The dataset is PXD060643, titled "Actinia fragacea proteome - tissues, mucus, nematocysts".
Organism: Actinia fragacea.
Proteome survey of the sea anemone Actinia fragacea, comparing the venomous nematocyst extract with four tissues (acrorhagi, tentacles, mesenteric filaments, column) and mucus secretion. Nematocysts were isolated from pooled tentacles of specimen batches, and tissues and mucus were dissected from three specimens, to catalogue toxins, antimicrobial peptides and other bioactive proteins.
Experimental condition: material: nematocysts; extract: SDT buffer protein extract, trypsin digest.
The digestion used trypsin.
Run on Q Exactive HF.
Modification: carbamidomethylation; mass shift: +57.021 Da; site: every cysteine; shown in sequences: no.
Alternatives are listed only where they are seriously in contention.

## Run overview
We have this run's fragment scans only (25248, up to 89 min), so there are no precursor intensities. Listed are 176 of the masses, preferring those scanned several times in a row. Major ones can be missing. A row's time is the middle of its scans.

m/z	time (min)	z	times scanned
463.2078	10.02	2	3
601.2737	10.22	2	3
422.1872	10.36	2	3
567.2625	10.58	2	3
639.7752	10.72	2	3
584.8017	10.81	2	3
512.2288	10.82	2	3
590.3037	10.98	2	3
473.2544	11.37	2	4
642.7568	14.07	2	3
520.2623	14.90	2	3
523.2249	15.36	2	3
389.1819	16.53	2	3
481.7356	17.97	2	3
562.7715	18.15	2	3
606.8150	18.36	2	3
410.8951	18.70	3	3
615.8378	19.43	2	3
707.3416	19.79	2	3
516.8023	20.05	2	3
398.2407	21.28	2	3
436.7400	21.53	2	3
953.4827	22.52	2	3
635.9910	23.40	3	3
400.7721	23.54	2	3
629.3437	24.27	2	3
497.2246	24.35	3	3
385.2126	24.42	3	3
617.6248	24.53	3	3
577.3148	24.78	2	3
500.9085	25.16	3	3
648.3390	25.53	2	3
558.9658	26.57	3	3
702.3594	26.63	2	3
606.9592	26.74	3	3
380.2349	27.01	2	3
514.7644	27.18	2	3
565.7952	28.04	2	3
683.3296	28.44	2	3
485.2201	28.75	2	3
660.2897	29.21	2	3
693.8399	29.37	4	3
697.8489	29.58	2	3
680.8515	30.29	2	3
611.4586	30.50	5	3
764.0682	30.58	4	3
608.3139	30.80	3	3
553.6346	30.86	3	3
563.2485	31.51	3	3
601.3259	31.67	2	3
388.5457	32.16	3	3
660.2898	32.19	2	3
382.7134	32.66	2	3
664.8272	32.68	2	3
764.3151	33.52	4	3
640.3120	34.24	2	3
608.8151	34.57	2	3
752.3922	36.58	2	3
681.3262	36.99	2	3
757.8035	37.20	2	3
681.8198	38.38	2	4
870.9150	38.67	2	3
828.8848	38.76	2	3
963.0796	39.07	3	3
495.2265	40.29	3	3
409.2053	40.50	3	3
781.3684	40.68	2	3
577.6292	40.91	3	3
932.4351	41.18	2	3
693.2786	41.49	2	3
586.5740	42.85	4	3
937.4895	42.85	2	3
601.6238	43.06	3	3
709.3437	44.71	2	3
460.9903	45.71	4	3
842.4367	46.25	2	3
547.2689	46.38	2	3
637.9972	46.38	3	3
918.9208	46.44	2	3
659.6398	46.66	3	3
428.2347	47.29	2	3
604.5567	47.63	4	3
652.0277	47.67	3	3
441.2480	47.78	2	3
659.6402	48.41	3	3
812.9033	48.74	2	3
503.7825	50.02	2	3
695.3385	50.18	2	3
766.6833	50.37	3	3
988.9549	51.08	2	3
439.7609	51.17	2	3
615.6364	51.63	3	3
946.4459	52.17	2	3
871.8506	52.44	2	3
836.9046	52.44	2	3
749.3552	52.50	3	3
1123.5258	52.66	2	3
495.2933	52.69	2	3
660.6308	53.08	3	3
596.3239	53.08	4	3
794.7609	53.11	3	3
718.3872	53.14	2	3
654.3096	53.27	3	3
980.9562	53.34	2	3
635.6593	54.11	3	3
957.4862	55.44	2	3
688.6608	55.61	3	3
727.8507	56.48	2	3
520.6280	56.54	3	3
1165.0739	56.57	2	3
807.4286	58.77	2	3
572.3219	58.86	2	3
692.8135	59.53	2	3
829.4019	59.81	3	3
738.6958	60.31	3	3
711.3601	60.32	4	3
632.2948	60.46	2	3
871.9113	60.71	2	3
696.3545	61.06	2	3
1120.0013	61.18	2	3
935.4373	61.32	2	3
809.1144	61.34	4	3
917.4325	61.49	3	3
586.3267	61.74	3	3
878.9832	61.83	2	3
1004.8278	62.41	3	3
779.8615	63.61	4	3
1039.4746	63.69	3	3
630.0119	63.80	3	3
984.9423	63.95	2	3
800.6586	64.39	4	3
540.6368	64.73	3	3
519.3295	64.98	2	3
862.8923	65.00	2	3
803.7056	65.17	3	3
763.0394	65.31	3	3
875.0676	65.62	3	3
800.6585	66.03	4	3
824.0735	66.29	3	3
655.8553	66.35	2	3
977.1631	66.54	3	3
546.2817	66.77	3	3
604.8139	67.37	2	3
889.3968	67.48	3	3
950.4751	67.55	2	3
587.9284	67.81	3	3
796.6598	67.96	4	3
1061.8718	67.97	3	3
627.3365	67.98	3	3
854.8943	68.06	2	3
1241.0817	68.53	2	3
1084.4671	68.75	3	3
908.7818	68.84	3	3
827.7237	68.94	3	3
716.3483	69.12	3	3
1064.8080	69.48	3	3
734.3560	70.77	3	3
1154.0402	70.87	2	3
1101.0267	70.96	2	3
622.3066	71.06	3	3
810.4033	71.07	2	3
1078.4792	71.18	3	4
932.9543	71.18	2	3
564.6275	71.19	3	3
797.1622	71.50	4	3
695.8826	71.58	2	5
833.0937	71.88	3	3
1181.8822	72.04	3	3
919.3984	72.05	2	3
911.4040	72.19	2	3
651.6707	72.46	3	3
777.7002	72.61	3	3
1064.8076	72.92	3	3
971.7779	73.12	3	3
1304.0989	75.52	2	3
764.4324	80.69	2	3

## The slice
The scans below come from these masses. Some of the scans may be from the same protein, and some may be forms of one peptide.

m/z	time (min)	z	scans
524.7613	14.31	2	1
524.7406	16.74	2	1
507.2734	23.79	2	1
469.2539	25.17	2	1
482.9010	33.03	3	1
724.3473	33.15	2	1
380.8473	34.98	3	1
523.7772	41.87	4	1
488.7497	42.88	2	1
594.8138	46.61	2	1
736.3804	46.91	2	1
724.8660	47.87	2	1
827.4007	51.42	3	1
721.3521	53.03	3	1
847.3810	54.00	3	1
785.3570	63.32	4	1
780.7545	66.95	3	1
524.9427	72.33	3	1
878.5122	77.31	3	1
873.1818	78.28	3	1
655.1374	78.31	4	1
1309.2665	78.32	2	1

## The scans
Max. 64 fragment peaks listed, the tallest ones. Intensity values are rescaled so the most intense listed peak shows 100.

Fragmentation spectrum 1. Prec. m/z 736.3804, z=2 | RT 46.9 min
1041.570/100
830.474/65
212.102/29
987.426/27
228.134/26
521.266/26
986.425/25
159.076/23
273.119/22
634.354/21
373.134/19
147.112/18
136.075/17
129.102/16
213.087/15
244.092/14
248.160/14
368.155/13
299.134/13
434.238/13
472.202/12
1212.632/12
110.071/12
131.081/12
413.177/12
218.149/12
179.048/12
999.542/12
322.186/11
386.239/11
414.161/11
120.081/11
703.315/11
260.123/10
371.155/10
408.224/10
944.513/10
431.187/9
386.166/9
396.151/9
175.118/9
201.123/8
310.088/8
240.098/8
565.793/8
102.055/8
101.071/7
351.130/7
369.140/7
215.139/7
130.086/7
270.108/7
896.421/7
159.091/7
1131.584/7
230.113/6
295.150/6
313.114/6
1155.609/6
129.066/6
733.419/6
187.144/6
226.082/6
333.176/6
Peak labels: {"y1": 147.112, "y2": 248.160, "y3": 434.238, "y4": 521.266, "y5": 634.354, "y6": 733.419, "y7": 830.474, "y8": 944.513, "y9": 1041.570, "y10": 1155.609, "y11": 1212.632, "b2": 159.076, "b3": 260.123, "b5": 431.187, "y1-H2O": 129.102, "y1-NH3": 130.086, "b4-H2O": 299.134, "b5-H2O": 413.177, "b5-NH3": 414.161, "a2": 131.081, "int(LS)": 201.123, "int(NP)": 212.102, "int(ATG)": 230.113, "int(TGN)": 273.119, "int(PNPV)": 408.224, "W immonium": 159.091}
Putative IDs:
* SATGNPNPVLSWTK: 99%

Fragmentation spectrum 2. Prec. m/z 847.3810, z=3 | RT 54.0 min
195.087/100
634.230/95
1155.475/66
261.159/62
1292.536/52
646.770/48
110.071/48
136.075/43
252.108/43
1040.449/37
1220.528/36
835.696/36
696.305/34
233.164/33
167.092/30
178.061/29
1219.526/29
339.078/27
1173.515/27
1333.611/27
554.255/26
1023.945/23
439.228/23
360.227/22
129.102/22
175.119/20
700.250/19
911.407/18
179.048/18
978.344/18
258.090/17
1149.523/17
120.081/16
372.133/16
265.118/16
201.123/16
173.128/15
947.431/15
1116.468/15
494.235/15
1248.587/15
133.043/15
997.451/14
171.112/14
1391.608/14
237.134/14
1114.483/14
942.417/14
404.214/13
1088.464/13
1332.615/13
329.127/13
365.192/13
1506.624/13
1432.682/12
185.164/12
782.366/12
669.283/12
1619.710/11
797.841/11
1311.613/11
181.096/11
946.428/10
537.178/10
Peak labels: {"y1": 175.119, "y3": 439.228, "y4": 554.255, "y5": 669.283, "y6": 782.366, "y7": 911.407, "y8": 1040.449, "y9": 1155.475, "y10": 1292.536, "y10^2": 646.770, "y11": 1391.608, "y11^2": 696.305, "y12": 1506.624, "y13": 1619.710, "y15^2": 942.417, "y16^2": 1023.945, "y17^2": 1088.464, "y19^2": 1173.515, "b2": 195.087, "b3": 252.108, "b4": 365.192, "b5": 494.235, "b10": 1149.523, "b11": 1248.587, "a2": 167.092, "int(GL)": 171.112, "int(VH)": 237.134, "int(YT)": 265.118, "H immonium": 110.071, "Y immonium": 136.075}
Putative IDs:
* GHGLEYTYLDVHDEELDDYTR: 99%

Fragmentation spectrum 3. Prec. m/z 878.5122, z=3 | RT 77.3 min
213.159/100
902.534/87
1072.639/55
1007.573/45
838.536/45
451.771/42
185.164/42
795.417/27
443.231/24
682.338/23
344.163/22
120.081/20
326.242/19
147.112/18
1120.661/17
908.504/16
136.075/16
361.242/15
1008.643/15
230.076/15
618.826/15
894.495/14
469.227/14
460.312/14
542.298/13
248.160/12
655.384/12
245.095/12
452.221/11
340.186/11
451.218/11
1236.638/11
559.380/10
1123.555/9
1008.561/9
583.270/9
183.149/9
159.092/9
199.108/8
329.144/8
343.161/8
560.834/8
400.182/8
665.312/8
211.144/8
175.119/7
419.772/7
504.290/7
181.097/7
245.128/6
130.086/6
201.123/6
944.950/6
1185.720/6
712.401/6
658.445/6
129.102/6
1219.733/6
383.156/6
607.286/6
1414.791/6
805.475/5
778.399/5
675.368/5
Peak labels: {"y1": 147.112, "y2": 248.160, "y3": 361.242, "y4": 460.312, "y5": 559.380, "y6": 658.445, "y7": 805.475, "y8": 902.534, "y8^2": 451.771, "y10": 1072.639, "y11": 1185.720, "y13": 1414.791, "b2": 213.159, "b3": 326.242, "b8": 908.504, "b9": 1007.573, "b10": 1120.661, "b11": 1219.733, "y1-H2O": 129.102, "y1-NH3": 130.086, "y8-CH4SO": 838.536, "y8-CH4SO^2": 419.772, "y10-CH4SO": 1008.643, "a2": 185.164, "int(LP-CO)": 183.149, "int(LP)": 211.144, "int(DN)": 230.076, "int(PM(ox))": 245.095, "int(VDN)": 329.144, "int(PLE)": 340.186, "int(ENV)": 343.161, "int(PM(ox)V)": 344.163, "int(DNLG)": 400.182, "int(PM(ox)VV)": 443.231, "int(PLEE)": 469.227, "int(PM(ox)VVV)": 542.298, "int(PLEEN)": 583.270, "int(PM(ox)VVVL)": 655.384, "int(PLEENV)": 682.338}
Putative IDs:
* VLLPLEENVLVDNLGLPM(ox)VVVLTK: 99%

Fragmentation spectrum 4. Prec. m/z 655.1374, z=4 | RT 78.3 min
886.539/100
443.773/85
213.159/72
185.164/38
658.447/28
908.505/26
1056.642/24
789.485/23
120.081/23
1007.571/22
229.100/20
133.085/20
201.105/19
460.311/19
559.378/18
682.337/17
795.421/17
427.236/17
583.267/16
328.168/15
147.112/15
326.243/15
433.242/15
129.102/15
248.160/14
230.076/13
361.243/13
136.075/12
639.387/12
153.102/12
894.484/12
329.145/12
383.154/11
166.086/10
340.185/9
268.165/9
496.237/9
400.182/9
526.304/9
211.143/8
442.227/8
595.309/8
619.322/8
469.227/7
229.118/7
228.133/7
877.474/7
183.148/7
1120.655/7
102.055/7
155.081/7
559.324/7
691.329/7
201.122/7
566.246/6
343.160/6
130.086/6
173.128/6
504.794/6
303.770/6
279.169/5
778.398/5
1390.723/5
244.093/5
Relative to scan 3, this peptide measures about 15.99 Da lighter. Shared peaks include that scan's b9, b10, y1, y2, y3, y4, y5 and y6. Moved by the same mass, divided by the ion's charge: scan 3's y7 to 789.485, y8 to 886.539, y8^2 to 443.773, y10 to 1056.642.
Peak labels: {"y1": 147.112, "y2": 248.160, "y3": 361.243, "y4": 460.311, "y5": 559.378, "y6": 658.447, "y7": 789.485, "y8": 886.539, "y8^2": 443.773, "y10": 1056.642, "b2": 213.159, "b3": 326.243, "b8": 908.505, "b9": 1007.571, "b10": 1120.655, "y1-H2O": 129.102, "y1-NH3": 130.086, "a2": 185.164, "int(LP-CO)": 183.148, "int(PM-CO)": 201.105, "int(LP)": 211.143, "int(NL)": 228.133, "int(PM)": 229.100, "int(DN)": 230.076, "int(EN)": 244.093, "int(GLP)": 268.165, "int(PMV)": 328.168, "int(VDN)": 329.145, "int(PLE)": 340.185, "int(ENV)": 343.160, "int(DNLG)": 400.182, "int(PMVV)": 427.236, "int(LVDN)": 442.227, "int(PLEE)": 469.227, "int(PMVVV)": 526.304, "int(PLEEN)": 583.267, "int(PMVVVL)": 639.387, "int(PLEENV)": 682.337, "E immonium": 102.055}
Putative IDs:
* VLLPLEENVLVDNLGLPMVVVLTK: 99%

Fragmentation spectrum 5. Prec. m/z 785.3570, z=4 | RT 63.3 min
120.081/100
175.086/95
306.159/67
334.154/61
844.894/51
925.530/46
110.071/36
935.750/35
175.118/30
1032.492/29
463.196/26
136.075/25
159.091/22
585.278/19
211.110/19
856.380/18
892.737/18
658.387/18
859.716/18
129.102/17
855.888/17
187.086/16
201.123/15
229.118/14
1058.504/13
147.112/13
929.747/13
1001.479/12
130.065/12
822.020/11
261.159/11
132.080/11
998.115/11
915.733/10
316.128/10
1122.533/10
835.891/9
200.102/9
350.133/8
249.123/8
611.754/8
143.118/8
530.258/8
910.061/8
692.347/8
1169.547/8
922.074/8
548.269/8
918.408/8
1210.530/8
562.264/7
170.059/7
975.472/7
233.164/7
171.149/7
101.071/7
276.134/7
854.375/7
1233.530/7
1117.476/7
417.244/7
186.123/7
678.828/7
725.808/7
Peak labels: {"y1": 175.118, "y3": 417.244, "y5": 658.387, "y8": 975.472, "y9": 1032.492, "y10": 1169.547, "y10^2": 585.278, "y15^2": 844.894, "y22^3": 822.020, "y23^3": 859.716, "y24^3": 892.737, "y25^3": 935.750, "b2": 334.154, "b3": 463.196, "b4": 562.264, "b10^2": 611.754, "b12^2": 725.808, "y15-H2O^2": 835.891, "a2": 306.159, "int(IS)": 201.123, "int(EV)": 229.118, "int(WE)": 316.128, "Q immonium": 101.071, "H immonium": 110.071, "F immonium": 120.081, "Y immonium": 136.075, "W immonium": 159.091}
Putative IDs:
* FWEVISDEHGIDPTGTYHGDSDLQLER with a sodium ion in place of a proton (+21.982 Da); the site is not settled: 40%
* other: 60%

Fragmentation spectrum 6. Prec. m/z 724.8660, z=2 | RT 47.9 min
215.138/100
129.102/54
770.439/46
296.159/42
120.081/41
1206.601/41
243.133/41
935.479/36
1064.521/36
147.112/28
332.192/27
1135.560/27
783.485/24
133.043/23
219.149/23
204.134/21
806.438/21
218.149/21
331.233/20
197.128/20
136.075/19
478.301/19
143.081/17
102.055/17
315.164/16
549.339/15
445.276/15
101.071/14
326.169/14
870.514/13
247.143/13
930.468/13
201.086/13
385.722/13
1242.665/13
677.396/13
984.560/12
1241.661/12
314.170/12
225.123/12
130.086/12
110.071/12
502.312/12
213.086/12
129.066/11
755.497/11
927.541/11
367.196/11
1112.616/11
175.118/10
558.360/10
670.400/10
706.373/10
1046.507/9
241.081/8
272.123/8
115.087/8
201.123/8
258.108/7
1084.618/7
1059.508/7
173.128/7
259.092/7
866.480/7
Peak labels: {"y1": 147.112, "y2": 218.149, "y3": 331.233, "y4": 478.301, "y5": 549.339, "y6": 677.396, "y7": 806.438, "y8": 935.479, "y9": 1064.521, "y10": 1135.560, "y11": 1206.601, "b2": 243.133, "b3": 314.170, "y1-H2O": 129.102, "y1-NH3": 130.086, "y2-NH3": 201.123, "y9-H2O": 1046.507, "b2-H2O": 225.123, "b3-H2O": 296.159, "b4-H2O": 367.196, "a1": 102.055, "a2": 215.138, "int(AA-CO)": 115.087, "int(AA)": 143.081, "int(AE)": 201.086, "int(EE-H2O)": 241.081, "int(EQ)": 258.108, "int(EE)": 259.092, "int(AAE)": 272.123, "Q immonium": 101.071, "F immonium": 120.081}
Putative IDs:
* EIAAEEEQAFLAK: 99%

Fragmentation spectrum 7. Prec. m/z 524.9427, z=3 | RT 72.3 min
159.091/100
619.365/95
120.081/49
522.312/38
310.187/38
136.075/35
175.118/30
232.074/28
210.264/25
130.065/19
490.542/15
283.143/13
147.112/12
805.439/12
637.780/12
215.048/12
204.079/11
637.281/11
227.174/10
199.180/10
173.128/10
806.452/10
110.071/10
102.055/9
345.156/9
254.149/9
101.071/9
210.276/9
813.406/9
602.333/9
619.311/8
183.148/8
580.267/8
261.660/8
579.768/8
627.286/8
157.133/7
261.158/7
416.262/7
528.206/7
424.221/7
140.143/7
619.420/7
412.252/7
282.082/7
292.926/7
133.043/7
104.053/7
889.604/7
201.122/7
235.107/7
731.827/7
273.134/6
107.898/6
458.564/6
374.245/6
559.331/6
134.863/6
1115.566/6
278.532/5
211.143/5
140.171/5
Peak labels: {"y1": 175.118, "y4": 522.312, "y4^2": 261.660, "y5": 619.365, "y5^2": 310.187, "y6": 805.439, "y8": 1115.566, "b2": 232.074, "b3": 345.156, "y5-NH3": 602.333, "a2": 204.079, "int(PL-CO)": 183.148, "int(LL-CO)": 199.180, "int(PL)": 211.143, "int(LL)": 227.174, "int(LF)": 261.158, "int(LLF)": 374.245, "int(LFY)": 424.221, "H immonium": 110.071, "F immonium": 120.081, "C(cam) immonium": 133.043, "Y immonium": 136.075, "W immonium": 159.091}
Putative IDs:
* ACLLFYWPPLHR: 99%

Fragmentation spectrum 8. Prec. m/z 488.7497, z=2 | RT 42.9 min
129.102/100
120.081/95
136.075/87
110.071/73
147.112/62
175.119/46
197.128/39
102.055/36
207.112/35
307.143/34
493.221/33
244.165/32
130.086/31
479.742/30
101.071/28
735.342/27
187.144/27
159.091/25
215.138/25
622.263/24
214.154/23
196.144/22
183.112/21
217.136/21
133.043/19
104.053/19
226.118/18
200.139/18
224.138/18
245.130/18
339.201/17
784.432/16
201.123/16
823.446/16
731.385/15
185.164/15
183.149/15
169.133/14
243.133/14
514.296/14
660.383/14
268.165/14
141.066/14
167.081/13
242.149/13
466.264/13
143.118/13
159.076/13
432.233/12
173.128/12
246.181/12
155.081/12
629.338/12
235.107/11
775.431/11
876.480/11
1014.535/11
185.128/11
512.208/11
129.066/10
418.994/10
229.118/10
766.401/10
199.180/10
Peak labels: {"y1": 147.112, "y2": 307.143, "y3": 493.221, "y4": 622.263, "y5": 735.342, "b2": 242.149, "y1-H2O": 129.102, "y1-NH3": 130.086, "b2-H2O": 224.138, "b4-H2O": 466.264, "a1": 101.071, "a2": 214.154, "p-H2O^2": 479.742, "E immonium": 102.055, "C(cam) immonium": 133.043, "W immonium": 159.091}
Putative IDs:
* QLLEWCK: 99%

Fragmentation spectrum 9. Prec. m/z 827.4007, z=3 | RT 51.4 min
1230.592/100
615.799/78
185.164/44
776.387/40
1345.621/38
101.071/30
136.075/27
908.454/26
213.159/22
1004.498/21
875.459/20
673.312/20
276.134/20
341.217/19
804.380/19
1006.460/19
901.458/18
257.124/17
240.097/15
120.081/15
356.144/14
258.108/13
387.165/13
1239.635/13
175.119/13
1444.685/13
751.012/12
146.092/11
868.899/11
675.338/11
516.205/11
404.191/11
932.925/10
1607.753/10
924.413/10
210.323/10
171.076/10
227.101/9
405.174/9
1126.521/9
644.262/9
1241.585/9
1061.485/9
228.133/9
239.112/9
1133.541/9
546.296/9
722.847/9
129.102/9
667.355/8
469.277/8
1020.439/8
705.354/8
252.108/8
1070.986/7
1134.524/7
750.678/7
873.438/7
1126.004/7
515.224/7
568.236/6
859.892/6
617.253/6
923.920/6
Peak labels: {"y1": 175.119, "y4": 546.296, "y5": 675.338, "y6": 776.387, "y7": 875.459, "y8": 1004.498, "y9": 1133.541, "y10": 1230.592, "y10^2": 615.799, "y11": 1345.621, "y11^2": 673.312, "y12": 1444.685, "y12^2": 722.847, "y13": 1607.753, "y13^2": 804.380, "y14^2": 868.899, "y15^2": 932.925, "y16^2": 1006.460, "y18^2": 1134.524, "b2": 213.159, "b3": 341.217, "b4": 469.277, "b7": 873.438, "y14-H2O^2": 859.892, "y15-H2O^2": 923.920, "y15-NH3^2": 924.413, "y17-H2O^2": 1061.485, "y18-NH3^2": 1126.004, "a2": 185.164, "int(PE)": 227.101, "int(VQ)": 228.133, "int(QE-H2O)": 240.097, "int(QQ)": 257.124, "int(QE)": 258.108, "int(QF)": 276.134, "int(PEE)": 356.144, "int(FQE-H2O)": 387.165, "int(QQF)": 404.191, "int(FQE)": 405.174, "int(FQEY)": 568.236, "Q immonium": 101.071, "F immonium": 120.081, "Y immonium": 136.075}
Putative IDs:
* IVQQFQEYVDPEEVTEENKR: 99%

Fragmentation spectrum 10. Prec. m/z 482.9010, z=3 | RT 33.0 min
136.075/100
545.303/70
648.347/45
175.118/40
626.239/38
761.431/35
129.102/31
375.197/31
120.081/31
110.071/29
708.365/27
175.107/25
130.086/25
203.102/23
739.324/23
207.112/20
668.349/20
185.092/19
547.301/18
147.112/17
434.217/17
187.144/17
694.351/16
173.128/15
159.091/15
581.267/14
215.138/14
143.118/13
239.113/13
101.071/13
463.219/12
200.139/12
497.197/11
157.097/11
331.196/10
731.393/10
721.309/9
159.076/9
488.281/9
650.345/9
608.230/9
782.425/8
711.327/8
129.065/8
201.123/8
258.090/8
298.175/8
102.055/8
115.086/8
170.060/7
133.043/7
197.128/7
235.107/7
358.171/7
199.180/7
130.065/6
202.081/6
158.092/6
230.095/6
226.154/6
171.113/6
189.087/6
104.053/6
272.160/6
Peak labels: {"y1": 175.118, "y3": 375.197, "y4": 488.281, "y5": 545.303, "y6": 708.365, "b2": 239.113, "b4": 497.197, "b5": 626.239, "b6": 739.324, "y1-NH3": 158.092, "y3-NH3": 358.171, "b5-H2O": 608.230, "b6-H2O": 721.309, "a6": 711.327, "int(ELYG)": 463.219, "E immonium": 102.055, "H immonium": 110.071, "Y immonium": 136.075}
Putative IDs:
* HTEEELYGIAER: 99%

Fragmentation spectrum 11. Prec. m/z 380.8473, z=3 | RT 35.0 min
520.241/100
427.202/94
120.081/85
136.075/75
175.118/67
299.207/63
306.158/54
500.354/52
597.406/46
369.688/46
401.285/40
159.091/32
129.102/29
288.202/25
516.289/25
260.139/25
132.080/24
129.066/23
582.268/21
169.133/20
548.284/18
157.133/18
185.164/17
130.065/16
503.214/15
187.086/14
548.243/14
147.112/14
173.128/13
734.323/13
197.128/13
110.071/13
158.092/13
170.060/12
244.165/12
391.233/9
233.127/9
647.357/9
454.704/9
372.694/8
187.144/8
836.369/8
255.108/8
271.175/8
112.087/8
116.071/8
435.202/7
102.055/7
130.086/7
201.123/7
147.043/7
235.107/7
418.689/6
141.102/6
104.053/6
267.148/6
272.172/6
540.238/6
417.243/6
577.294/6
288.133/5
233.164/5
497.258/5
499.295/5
Peak labels: {"y1": 175.118, "y2": 306.158, "y3": 435.202, "y4": 582.268, "y5^2": 369.688, "y6^2": 427.202, "y7^2": 520.241, "b2": 288.133, "y1-NH3": 158.092, "y6-NH3": 836.369, "y6-NH3^2": 418.689, "a2": 260.139, "int(DRFE)": 548.243, "E immonium": 102.055, "M immonium": 104.053, "R-NH3 immonium": 112.087, "F immonium": 120.081, "W immonium": 159.091}
Putative IDs:
* TWDRFEMR: 99%

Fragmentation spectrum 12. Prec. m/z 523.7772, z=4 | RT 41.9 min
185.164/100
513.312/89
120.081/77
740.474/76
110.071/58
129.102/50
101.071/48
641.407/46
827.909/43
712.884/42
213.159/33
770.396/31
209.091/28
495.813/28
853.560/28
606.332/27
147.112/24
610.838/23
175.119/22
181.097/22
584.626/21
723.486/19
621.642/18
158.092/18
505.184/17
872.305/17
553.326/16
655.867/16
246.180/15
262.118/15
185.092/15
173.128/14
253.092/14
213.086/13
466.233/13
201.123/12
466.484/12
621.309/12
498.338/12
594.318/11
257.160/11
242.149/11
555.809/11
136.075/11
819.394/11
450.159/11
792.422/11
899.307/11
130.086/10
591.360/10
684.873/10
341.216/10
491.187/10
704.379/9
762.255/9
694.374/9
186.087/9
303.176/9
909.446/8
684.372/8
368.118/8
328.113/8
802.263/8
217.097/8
Peak labels: {"y1": 175.119, "y2": 303.176, "y4": 513.312, "y4^2": 257.160, "y5": 641.407, "y6": 740.474, "y7": 853.560, "y8^2": 495.813, "y9^2": 553.326, "y10^2": 610.838, "y11^2": 684.372, "y12^2": 712.884, "y13^2": 770.396, "y14^2": 827.909, "y15^3": 584.626, "b2": 213.159, "b3": 341.216, "y1-NH3": 158.092, "y14-NH3^2": 819.394, "a2": 185.164, "int(PD-CO)": 185.092, "int(PD)": 213.086, "int(IQ)": 242.149, "int(DH)": 253.092, "int(PDD)": 328.113, "int(DDH)": 368.118, "Q immonium": 101.071, "H immonium": 110.071, "F immonium": 120.081, "y11^2 13C": 684.873}
Putative IDs:
* VIQPDDGFDDHIVKPIQR: 99%

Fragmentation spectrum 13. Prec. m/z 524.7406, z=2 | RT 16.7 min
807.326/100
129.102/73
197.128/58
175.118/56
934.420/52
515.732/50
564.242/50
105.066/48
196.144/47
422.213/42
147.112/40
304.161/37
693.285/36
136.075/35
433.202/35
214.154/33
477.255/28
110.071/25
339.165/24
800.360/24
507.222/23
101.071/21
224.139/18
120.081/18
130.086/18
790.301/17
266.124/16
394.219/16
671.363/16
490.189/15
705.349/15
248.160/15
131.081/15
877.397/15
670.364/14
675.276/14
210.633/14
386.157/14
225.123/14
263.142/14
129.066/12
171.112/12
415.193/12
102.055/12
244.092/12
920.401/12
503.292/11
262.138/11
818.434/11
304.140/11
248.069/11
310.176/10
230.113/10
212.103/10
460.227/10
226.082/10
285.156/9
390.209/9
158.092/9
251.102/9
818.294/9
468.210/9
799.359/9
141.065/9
Peak labels: {"y1": 175.118, "y2": 304.161, "y3": 433.202, "y4": 564.242, "y5": 693.285, "y6": 807.326, "y1-NH3": 158.092, "y3-H2O": 415.193, "y5-H2O": 675.276, "y6-NH3": 790.301, "b2-H2O": 224.139, "b2-NH3": 225.123, "b3-NH3": 339.165, "b4-NH3": 468.210, "a1": 101.071, "a2": 214.154, "p-H2O^2": 515.732, "E immonium": 102.055}
Putative IDs:
* QLNEMEER: 99%

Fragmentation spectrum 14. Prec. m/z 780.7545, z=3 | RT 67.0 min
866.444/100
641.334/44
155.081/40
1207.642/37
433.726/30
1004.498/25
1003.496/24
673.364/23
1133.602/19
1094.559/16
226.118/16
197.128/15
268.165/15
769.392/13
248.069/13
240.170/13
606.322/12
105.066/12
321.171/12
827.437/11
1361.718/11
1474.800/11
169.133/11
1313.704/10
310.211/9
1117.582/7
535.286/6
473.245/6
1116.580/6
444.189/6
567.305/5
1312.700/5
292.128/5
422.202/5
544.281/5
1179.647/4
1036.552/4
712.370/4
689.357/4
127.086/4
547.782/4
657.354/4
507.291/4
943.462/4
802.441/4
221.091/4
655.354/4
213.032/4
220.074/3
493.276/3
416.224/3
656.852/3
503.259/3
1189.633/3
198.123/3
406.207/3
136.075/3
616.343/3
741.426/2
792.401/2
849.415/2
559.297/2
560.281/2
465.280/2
Peak labels: none made
Putative IDs: no reliable match
Several fragments fit a peptide of similar m/z: SCPVLPNWPFNTK/2 at m/z 780.39, with b2 248.069, b4 444.189, y5 606.322, y6 792.401, y8 1003.496, y9 1116.580, y11 1312.700

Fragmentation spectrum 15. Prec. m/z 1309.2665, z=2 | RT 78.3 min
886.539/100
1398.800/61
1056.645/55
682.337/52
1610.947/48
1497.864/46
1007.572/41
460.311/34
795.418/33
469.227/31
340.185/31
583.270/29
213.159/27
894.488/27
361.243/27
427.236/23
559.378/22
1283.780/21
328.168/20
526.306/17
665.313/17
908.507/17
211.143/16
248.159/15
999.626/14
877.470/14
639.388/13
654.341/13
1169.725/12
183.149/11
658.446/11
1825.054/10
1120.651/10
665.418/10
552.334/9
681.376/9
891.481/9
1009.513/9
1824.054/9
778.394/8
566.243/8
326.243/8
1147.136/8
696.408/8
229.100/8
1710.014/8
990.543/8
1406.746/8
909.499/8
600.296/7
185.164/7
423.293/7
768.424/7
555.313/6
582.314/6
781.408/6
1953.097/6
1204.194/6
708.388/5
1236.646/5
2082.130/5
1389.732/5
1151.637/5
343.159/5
Same neutral mass as scan 4, at another charge and at about the same time. The peaks in common include scan 4's b10, y2, y3, y4, y5, y6, y8 and y10.
Peak labels: {"y2": 248.159, "y3": 361.243, "y4": 460.311, "y5": 559.378, "y6": 658.446, "y8": 886.539, "y9": 999.626, "y10": 1056.645, "y11": 1169.725, "y12": 1283.780, "y13": 1398.800, "y14": 1497.864, "y15": 1610.947, "y16": 1710.014, "y17": 1824.054, "y18": 1953.097, "y19": 2082.130, "b2": 213.159, "b3": 326.243, "b4": 423.293, "b6": 665.418, "b8": 908.507, "b9": 1007.572, "b10": 1120.651, "b8-NH3": 891.481, "b9-NH3": 990.543, "a2": 185.164, "int(LP-CO)": 183.149, "int(LP)": 211.143, "int(PM)": 229.100, "int(PMV)": 328.168, "int(PLE)": 340.185, "int(ENV)": 343.159, "int(PMVV)": 427.236, "int(PLEE)": 469.227, "int(PMVVV)": 526.306, "int(PLEEN)": 583.270, "int(PMVVVL)": 639.388, "int(PLEENV)": 682.337, "y17 13C": 1825.054}
Putative IDs:
* VLLPLEENVLVDNLGLPMVVVLTK: 99%

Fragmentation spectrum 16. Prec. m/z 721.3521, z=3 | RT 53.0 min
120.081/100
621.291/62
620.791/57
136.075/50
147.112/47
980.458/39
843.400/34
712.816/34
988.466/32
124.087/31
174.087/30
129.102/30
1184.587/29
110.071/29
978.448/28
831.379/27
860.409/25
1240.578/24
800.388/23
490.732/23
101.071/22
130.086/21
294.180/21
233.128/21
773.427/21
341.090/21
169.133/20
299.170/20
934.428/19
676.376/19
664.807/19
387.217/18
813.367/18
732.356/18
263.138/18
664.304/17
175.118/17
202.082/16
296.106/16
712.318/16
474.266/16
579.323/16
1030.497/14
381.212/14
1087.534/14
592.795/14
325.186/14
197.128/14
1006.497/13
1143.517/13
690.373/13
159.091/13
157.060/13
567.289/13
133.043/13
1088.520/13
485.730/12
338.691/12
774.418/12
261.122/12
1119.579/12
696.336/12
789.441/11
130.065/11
Peak labels: none made
Putative IDs: no reliable match

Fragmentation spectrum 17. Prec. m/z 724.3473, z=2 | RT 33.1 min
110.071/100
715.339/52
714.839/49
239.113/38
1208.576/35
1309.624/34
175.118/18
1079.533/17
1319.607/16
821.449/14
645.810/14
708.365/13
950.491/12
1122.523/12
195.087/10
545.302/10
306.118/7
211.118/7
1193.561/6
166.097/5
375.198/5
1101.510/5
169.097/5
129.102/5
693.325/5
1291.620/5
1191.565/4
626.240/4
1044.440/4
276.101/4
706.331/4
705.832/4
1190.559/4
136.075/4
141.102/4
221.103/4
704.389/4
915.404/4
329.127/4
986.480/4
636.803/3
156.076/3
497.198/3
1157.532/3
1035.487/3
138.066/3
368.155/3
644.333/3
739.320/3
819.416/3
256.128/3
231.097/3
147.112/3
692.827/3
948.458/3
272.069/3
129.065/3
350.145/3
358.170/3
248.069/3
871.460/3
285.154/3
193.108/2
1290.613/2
Peak labels: {"y1": 175.118, "y3": 375.198, "y5": 545.302, "y6": 708.365, "y7": 821.449, "y8": 950.491, "y9": 1079.533, "y10": 1208.576, "y11": 1309.624, "b2": 239.113, "b3": 368.155, "b4": 497.198, "b5": 626.240, "b6": 739.320, "y3-NH3": 358.170, "y10-H2O": 1190.559, "y11-H2O": 1291.620, "b2-H2O": 221.103, "b3-H2O": 350.145, "a2": 211.118, "p-H2O^2": 714.839, "int(TE)": 231.097, "H immonium": 110.071, "Y immonium": 136.075, "p-H2O^2 13C": 715.339, "y10-H2O 13C": 1191.565}
Putative IDs:
* HTEEELYGIAER picked at isotope +1: 99%

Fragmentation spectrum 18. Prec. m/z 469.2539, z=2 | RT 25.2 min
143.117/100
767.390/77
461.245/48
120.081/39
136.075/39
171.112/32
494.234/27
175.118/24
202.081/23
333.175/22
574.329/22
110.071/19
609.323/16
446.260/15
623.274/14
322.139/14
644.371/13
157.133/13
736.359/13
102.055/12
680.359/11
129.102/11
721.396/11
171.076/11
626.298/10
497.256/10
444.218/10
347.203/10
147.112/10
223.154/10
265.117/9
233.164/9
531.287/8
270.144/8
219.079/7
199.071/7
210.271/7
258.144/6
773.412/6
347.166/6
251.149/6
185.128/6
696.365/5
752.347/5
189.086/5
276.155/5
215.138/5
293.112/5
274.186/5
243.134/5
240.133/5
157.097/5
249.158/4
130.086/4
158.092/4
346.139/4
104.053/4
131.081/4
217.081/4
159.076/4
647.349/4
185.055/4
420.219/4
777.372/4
Peak labels: {"y1": 147.112, "y2": 276.155, "y3": 333.175, "y4": 446.260, "y5": 609.323, "y6": 680.359, "y7": 767.390, "b2": 171.112, "b3": 258.144, "y1-H2O": 129.102, "y1-NH3": 130.086, "b3-H2O": 240.133, "a2": 143.117, "int(SAY)": 322.139, "E immonium": 102.055, "Y immonium": 136.075}
Putative IDs:
* AVSAYLGEK: 99%

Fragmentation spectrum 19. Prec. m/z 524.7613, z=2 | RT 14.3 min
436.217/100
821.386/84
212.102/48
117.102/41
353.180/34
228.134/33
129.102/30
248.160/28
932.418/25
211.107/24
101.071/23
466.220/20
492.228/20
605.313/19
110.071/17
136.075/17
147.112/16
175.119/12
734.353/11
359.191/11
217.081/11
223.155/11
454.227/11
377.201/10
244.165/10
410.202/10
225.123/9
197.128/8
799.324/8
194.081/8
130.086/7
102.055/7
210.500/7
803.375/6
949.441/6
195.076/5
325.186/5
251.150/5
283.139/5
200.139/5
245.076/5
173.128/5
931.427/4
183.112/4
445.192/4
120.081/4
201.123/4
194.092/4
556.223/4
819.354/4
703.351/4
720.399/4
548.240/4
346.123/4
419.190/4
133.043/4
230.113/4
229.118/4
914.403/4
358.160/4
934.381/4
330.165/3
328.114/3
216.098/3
Peak labels: {"y1": 147.112, "y2": 248.160, "y3": 377.201, "y4": 492.228, "y5": 605.313, "y6": 734.353, "y7": 821.386, "y8": 949.441, "b2": 228.134, "y1-H2O": 129.102, "y1-NH3": 130.086, "y3-H2O": 359.191, "y7-H2O": 803.375, "y8-H2O": 931.427, "y8-NH3": 932.418, "y8-H2O^2": 466.220, "b2-NH3": 211.107, "a2": 200.139, "int(DET-H2O)": 328.114, "int(SEL)": 330.165, "int(DET)": 346.123, "int(ELD)": 358.160, "int(SELD)": 445.192, "Q immonium": 101.071, "E immonium": 102.055}
Putative IDs:
* VQSELDETK: 99%

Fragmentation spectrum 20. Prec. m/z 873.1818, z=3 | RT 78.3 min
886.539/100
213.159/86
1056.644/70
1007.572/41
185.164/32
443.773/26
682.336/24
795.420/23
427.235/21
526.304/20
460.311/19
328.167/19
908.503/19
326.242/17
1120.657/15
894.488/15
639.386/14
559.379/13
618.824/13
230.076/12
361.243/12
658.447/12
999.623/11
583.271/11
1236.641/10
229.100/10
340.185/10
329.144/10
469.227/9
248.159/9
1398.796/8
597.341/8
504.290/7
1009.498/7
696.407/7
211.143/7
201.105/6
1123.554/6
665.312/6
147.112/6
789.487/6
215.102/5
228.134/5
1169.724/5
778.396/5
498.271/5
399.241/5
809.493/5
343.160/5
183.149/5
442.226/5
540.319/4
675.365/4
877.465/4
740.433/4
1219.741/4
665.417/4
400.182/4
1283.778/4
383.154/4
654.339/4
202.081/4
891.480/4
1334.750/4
The same neutral mass as scan 4, in a different charge state and at about the same time. Recurring here: that scan's y3, y4, y5, y6, y7, y8, y8^2 and y10.
Peak labels: {"y1": 147.112, "y2": 248.159, "y3": 361.243, "y4": 460.311, "y5": 559.379, "y6": 658.447, "y7": 789.487, "y8": 886.539, "y8^2": 443.773, "y9": 999.623, "y10": 1056.644, "y11": 1169.724, "y12": 1283.778, "y13": 1398.796, "b2": 213.159, "b3": 326.242, "b6": 665.417, "b8": 908.503, "b9": 1007.572, "b10": 1120.657, "b12": 1334.750, "y14-H2O^2": 740.433, "b8-NH3": 891.480, "a2": 185.164, "int(LP-CO)": 183.149, "int(PM-CO)": 201.105, "int(DN-CO)": 202.081, "int(LP)": 211.143, "int(VD)": 215.102, "int(NL)": 228.134, "int(PM)": 229.100, "int(DN)": 230.076, "int(PMV)": 328.167, "int(VDN)": 329.144, "int(PLE)": 340.185, "int(ENV)": 343.160, "int(DNLG)": 400.182, "int(PMVV)": 427.235, "int(LVDN)": 442.226, "int(PLEE)": 469.227, "int(PMVVV)": 526.304, "int(PLEEN)": 583.271, "int(PMVVVL)": 639.386, "int(PLEENV)": 682.336}
Putative IDs:
* VLLPLEENVLVDNLGLPMVVVLTK: 99%

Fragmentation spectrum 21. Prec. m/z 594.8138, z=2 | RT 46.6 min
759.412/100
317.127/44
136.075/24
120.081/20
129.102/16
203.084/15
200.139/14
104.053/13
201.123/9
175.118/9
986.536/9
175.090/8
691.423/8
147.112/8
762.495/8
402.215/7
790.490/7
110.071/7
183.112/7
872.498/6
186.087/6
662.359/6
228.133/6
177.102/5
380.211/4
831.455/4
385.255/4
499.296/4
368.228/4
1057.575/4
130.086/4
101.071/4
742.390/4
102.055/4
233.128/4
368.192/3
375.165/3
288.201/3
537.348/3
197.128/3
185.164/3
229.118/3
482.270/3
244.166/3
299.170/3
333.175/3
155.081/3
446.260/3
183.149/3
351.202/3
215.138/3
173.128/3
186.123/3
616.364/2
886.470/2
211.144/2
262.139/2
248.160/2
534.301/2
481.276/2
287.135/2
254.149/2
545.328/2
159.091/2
Peak labels: {"y1": 175.118, "y2": 288.201, "y3": 385.255, "y4": 499.296, "y5": 662.359, "y6": 759.412, "y6^2": 380.211, "y7": 872.498, "y8": 986.536, "y9": 1057.575, "b2": 203.084, "b3": 317.127, "y3-NH3": 368.228, "y4-NH3": 482.270, "y6-NH3": 742.390, "a2": 175.090, "int(IP-CO)": 183.149, "int(AN)": 186.087, "int(NI-CO)": 200.139, "int(IP)": 211.144, "int(NI)": 228.133, "int(ANI)": 299.170, "int(PYN)": 375.165, "M immonium": 104.053, "Y immonium": 136.075}
Putative IDs:
* MANIPYNPIR: 99%

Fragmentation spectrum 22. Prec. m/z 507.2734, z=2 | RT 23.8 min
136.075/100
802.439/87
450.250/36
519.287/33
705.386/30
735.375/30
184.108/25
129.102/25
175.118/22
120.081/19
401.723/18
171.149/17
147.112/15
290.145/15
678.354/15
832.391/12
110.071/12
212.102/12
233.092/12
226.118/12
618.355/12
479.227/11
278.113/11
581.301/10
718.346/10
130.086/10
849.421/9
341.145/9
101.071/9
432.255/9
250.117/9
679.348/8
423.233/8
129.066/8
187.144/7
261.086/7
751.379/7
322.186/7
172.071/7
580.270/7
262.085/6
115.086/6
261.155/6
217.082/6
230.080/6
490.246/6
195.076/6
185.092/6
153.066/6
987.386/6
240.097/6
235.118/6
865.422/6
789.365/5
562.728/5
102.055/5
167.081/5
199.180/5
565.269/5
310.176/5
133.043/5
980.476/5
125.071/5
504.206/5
Peak labels: {"y1": 175.118, "y4": 432.255, "y5": 519.287, "y6": 618.355, "y7": 705.386, "y8": 802.439, "y8^2": 401.723, "y9^2": 450.250, "b2": 212.102, "b2-NH3": 195.076, "a2": 184.108}
Putative IDs:
* NPPSVSSIGR: 99%
Probably co-isolated: YNGPGTFTR/2 at m/z 506.75, with b2 278.113, y3 423.233, y5 581.301, y6 678.354, y7 735.375, y8 849.421

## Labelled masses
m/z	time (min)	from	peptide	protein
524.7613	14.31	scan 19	VQSELDETK	Synaptobrevin homolog YKT6-like (A0A6P8J6D8)
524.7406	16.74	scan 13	QLNEMEER	Dynein light intermediate chain (A0A6P8I6Q0)
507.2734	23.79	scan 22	NPPSVSSIGR	Dynein light intermediate chain (A0A6P8I6Q0)
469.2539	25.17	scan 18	AVSAYLGEK	Failed axon connections homolog (A0A6P8IG45)
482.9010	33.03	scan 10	HTEEELYGIAER	Failed axon connections homolog (A0A6P8IG45)
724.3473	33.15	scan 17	HTEEELYGIAER picked at isotope +1	Failed axon connections homolog (A0A6P8IG45)
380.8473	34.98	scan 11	TWDRFEMR	Small ribosomal subunit protein uS10 (A0A6P8HBZ6)
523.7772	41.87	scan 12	VIQPDDGFDDHIVKPIQR	Dynein light intermediate chain (A0A6P8I6Q0)
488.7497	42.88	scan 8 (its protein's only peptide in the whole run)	QLLEWCK	Utrophin-like isoform X1 (A0A6P8IRC9) (rests on one peptide)
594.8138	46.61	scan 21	MANIPYNPIR	Failed axon connections homolog (A0A6P8IG45)
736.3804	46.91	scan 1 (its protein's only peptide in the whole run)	SATGNPNPVLSWTK	Neural cell adhesion molecule 1-like (A0A6P8ICQ8) (rests on one peptide)
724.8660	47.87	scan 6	EIAAEEEQAFLAK	Dynein light intermediate chain (A0A6P8I6Q0)
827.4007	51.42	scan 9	IVQQFQEYVDPEEVTEENKR	Dynein light intermediate chain (A0A6P8I6Q0)
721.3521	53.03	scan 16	unlabelled	-
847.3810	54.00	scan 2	GHGLEYTYLDVHDEELDDYTR	Dynein light intermediate chain (A0A6P8I6Q0)
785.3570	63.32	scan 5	FWEVISDEHGIDPTGTYHGDSDLQLER, carrying a sodium ion in place of a proton (+21.982 Da) at an undetermined site (only a guess)	Tubulin beta chain (A0A6P8IPW0), if the peptide is right
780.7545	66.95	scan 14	unlabelled	-
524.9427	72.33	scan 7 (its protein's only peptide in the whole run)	ACLLFYWPPLHR	pyridoxal 5'-phosphate synthase (A0A6P8IVC3) (rests on one peptide)
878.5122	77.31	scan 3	VLLPLEENVLVDNLGLPM(ox)VVVLTK	Dynein light intermediate chain (A0A6P8I6Q0)
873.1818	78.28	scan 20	VLLPLEENVLVDNLGLPMVVVLTK	Dynein light intermediate chain (A0A6P8I6Q0)
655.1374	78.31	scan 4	VLLPLEENVLVDNLGLPMVVVLTK	Dynein light intermediate chain (A0A6P8I6Q0)
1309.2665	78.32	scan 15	VLLPLEENVLVDNLGLPMVVVLTK	Dynein light intermediate chain (A0A6P8I6Q0)

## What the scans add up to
- Scans 2, 3, 4, 6, 9, 12, 13, 15, 20 and 22: 7 peptides of Dynein light intermediate chain (LOC116299666, A0A6P8I6Q0, Actinia tenebrosa). These scans cover residues 64-84, 150-177, 189-212, 308-325, 332-344 and 352-361 of its 474 residues.
- Scans 10, 17, 18 and 21: 3 peptides of Failed axon connections homolog (LOC116300836, A0A6P8IG45, Actinia tenebrosa). These scans cover residues 32-41, 155-166 and 170-178 of its 246 residues.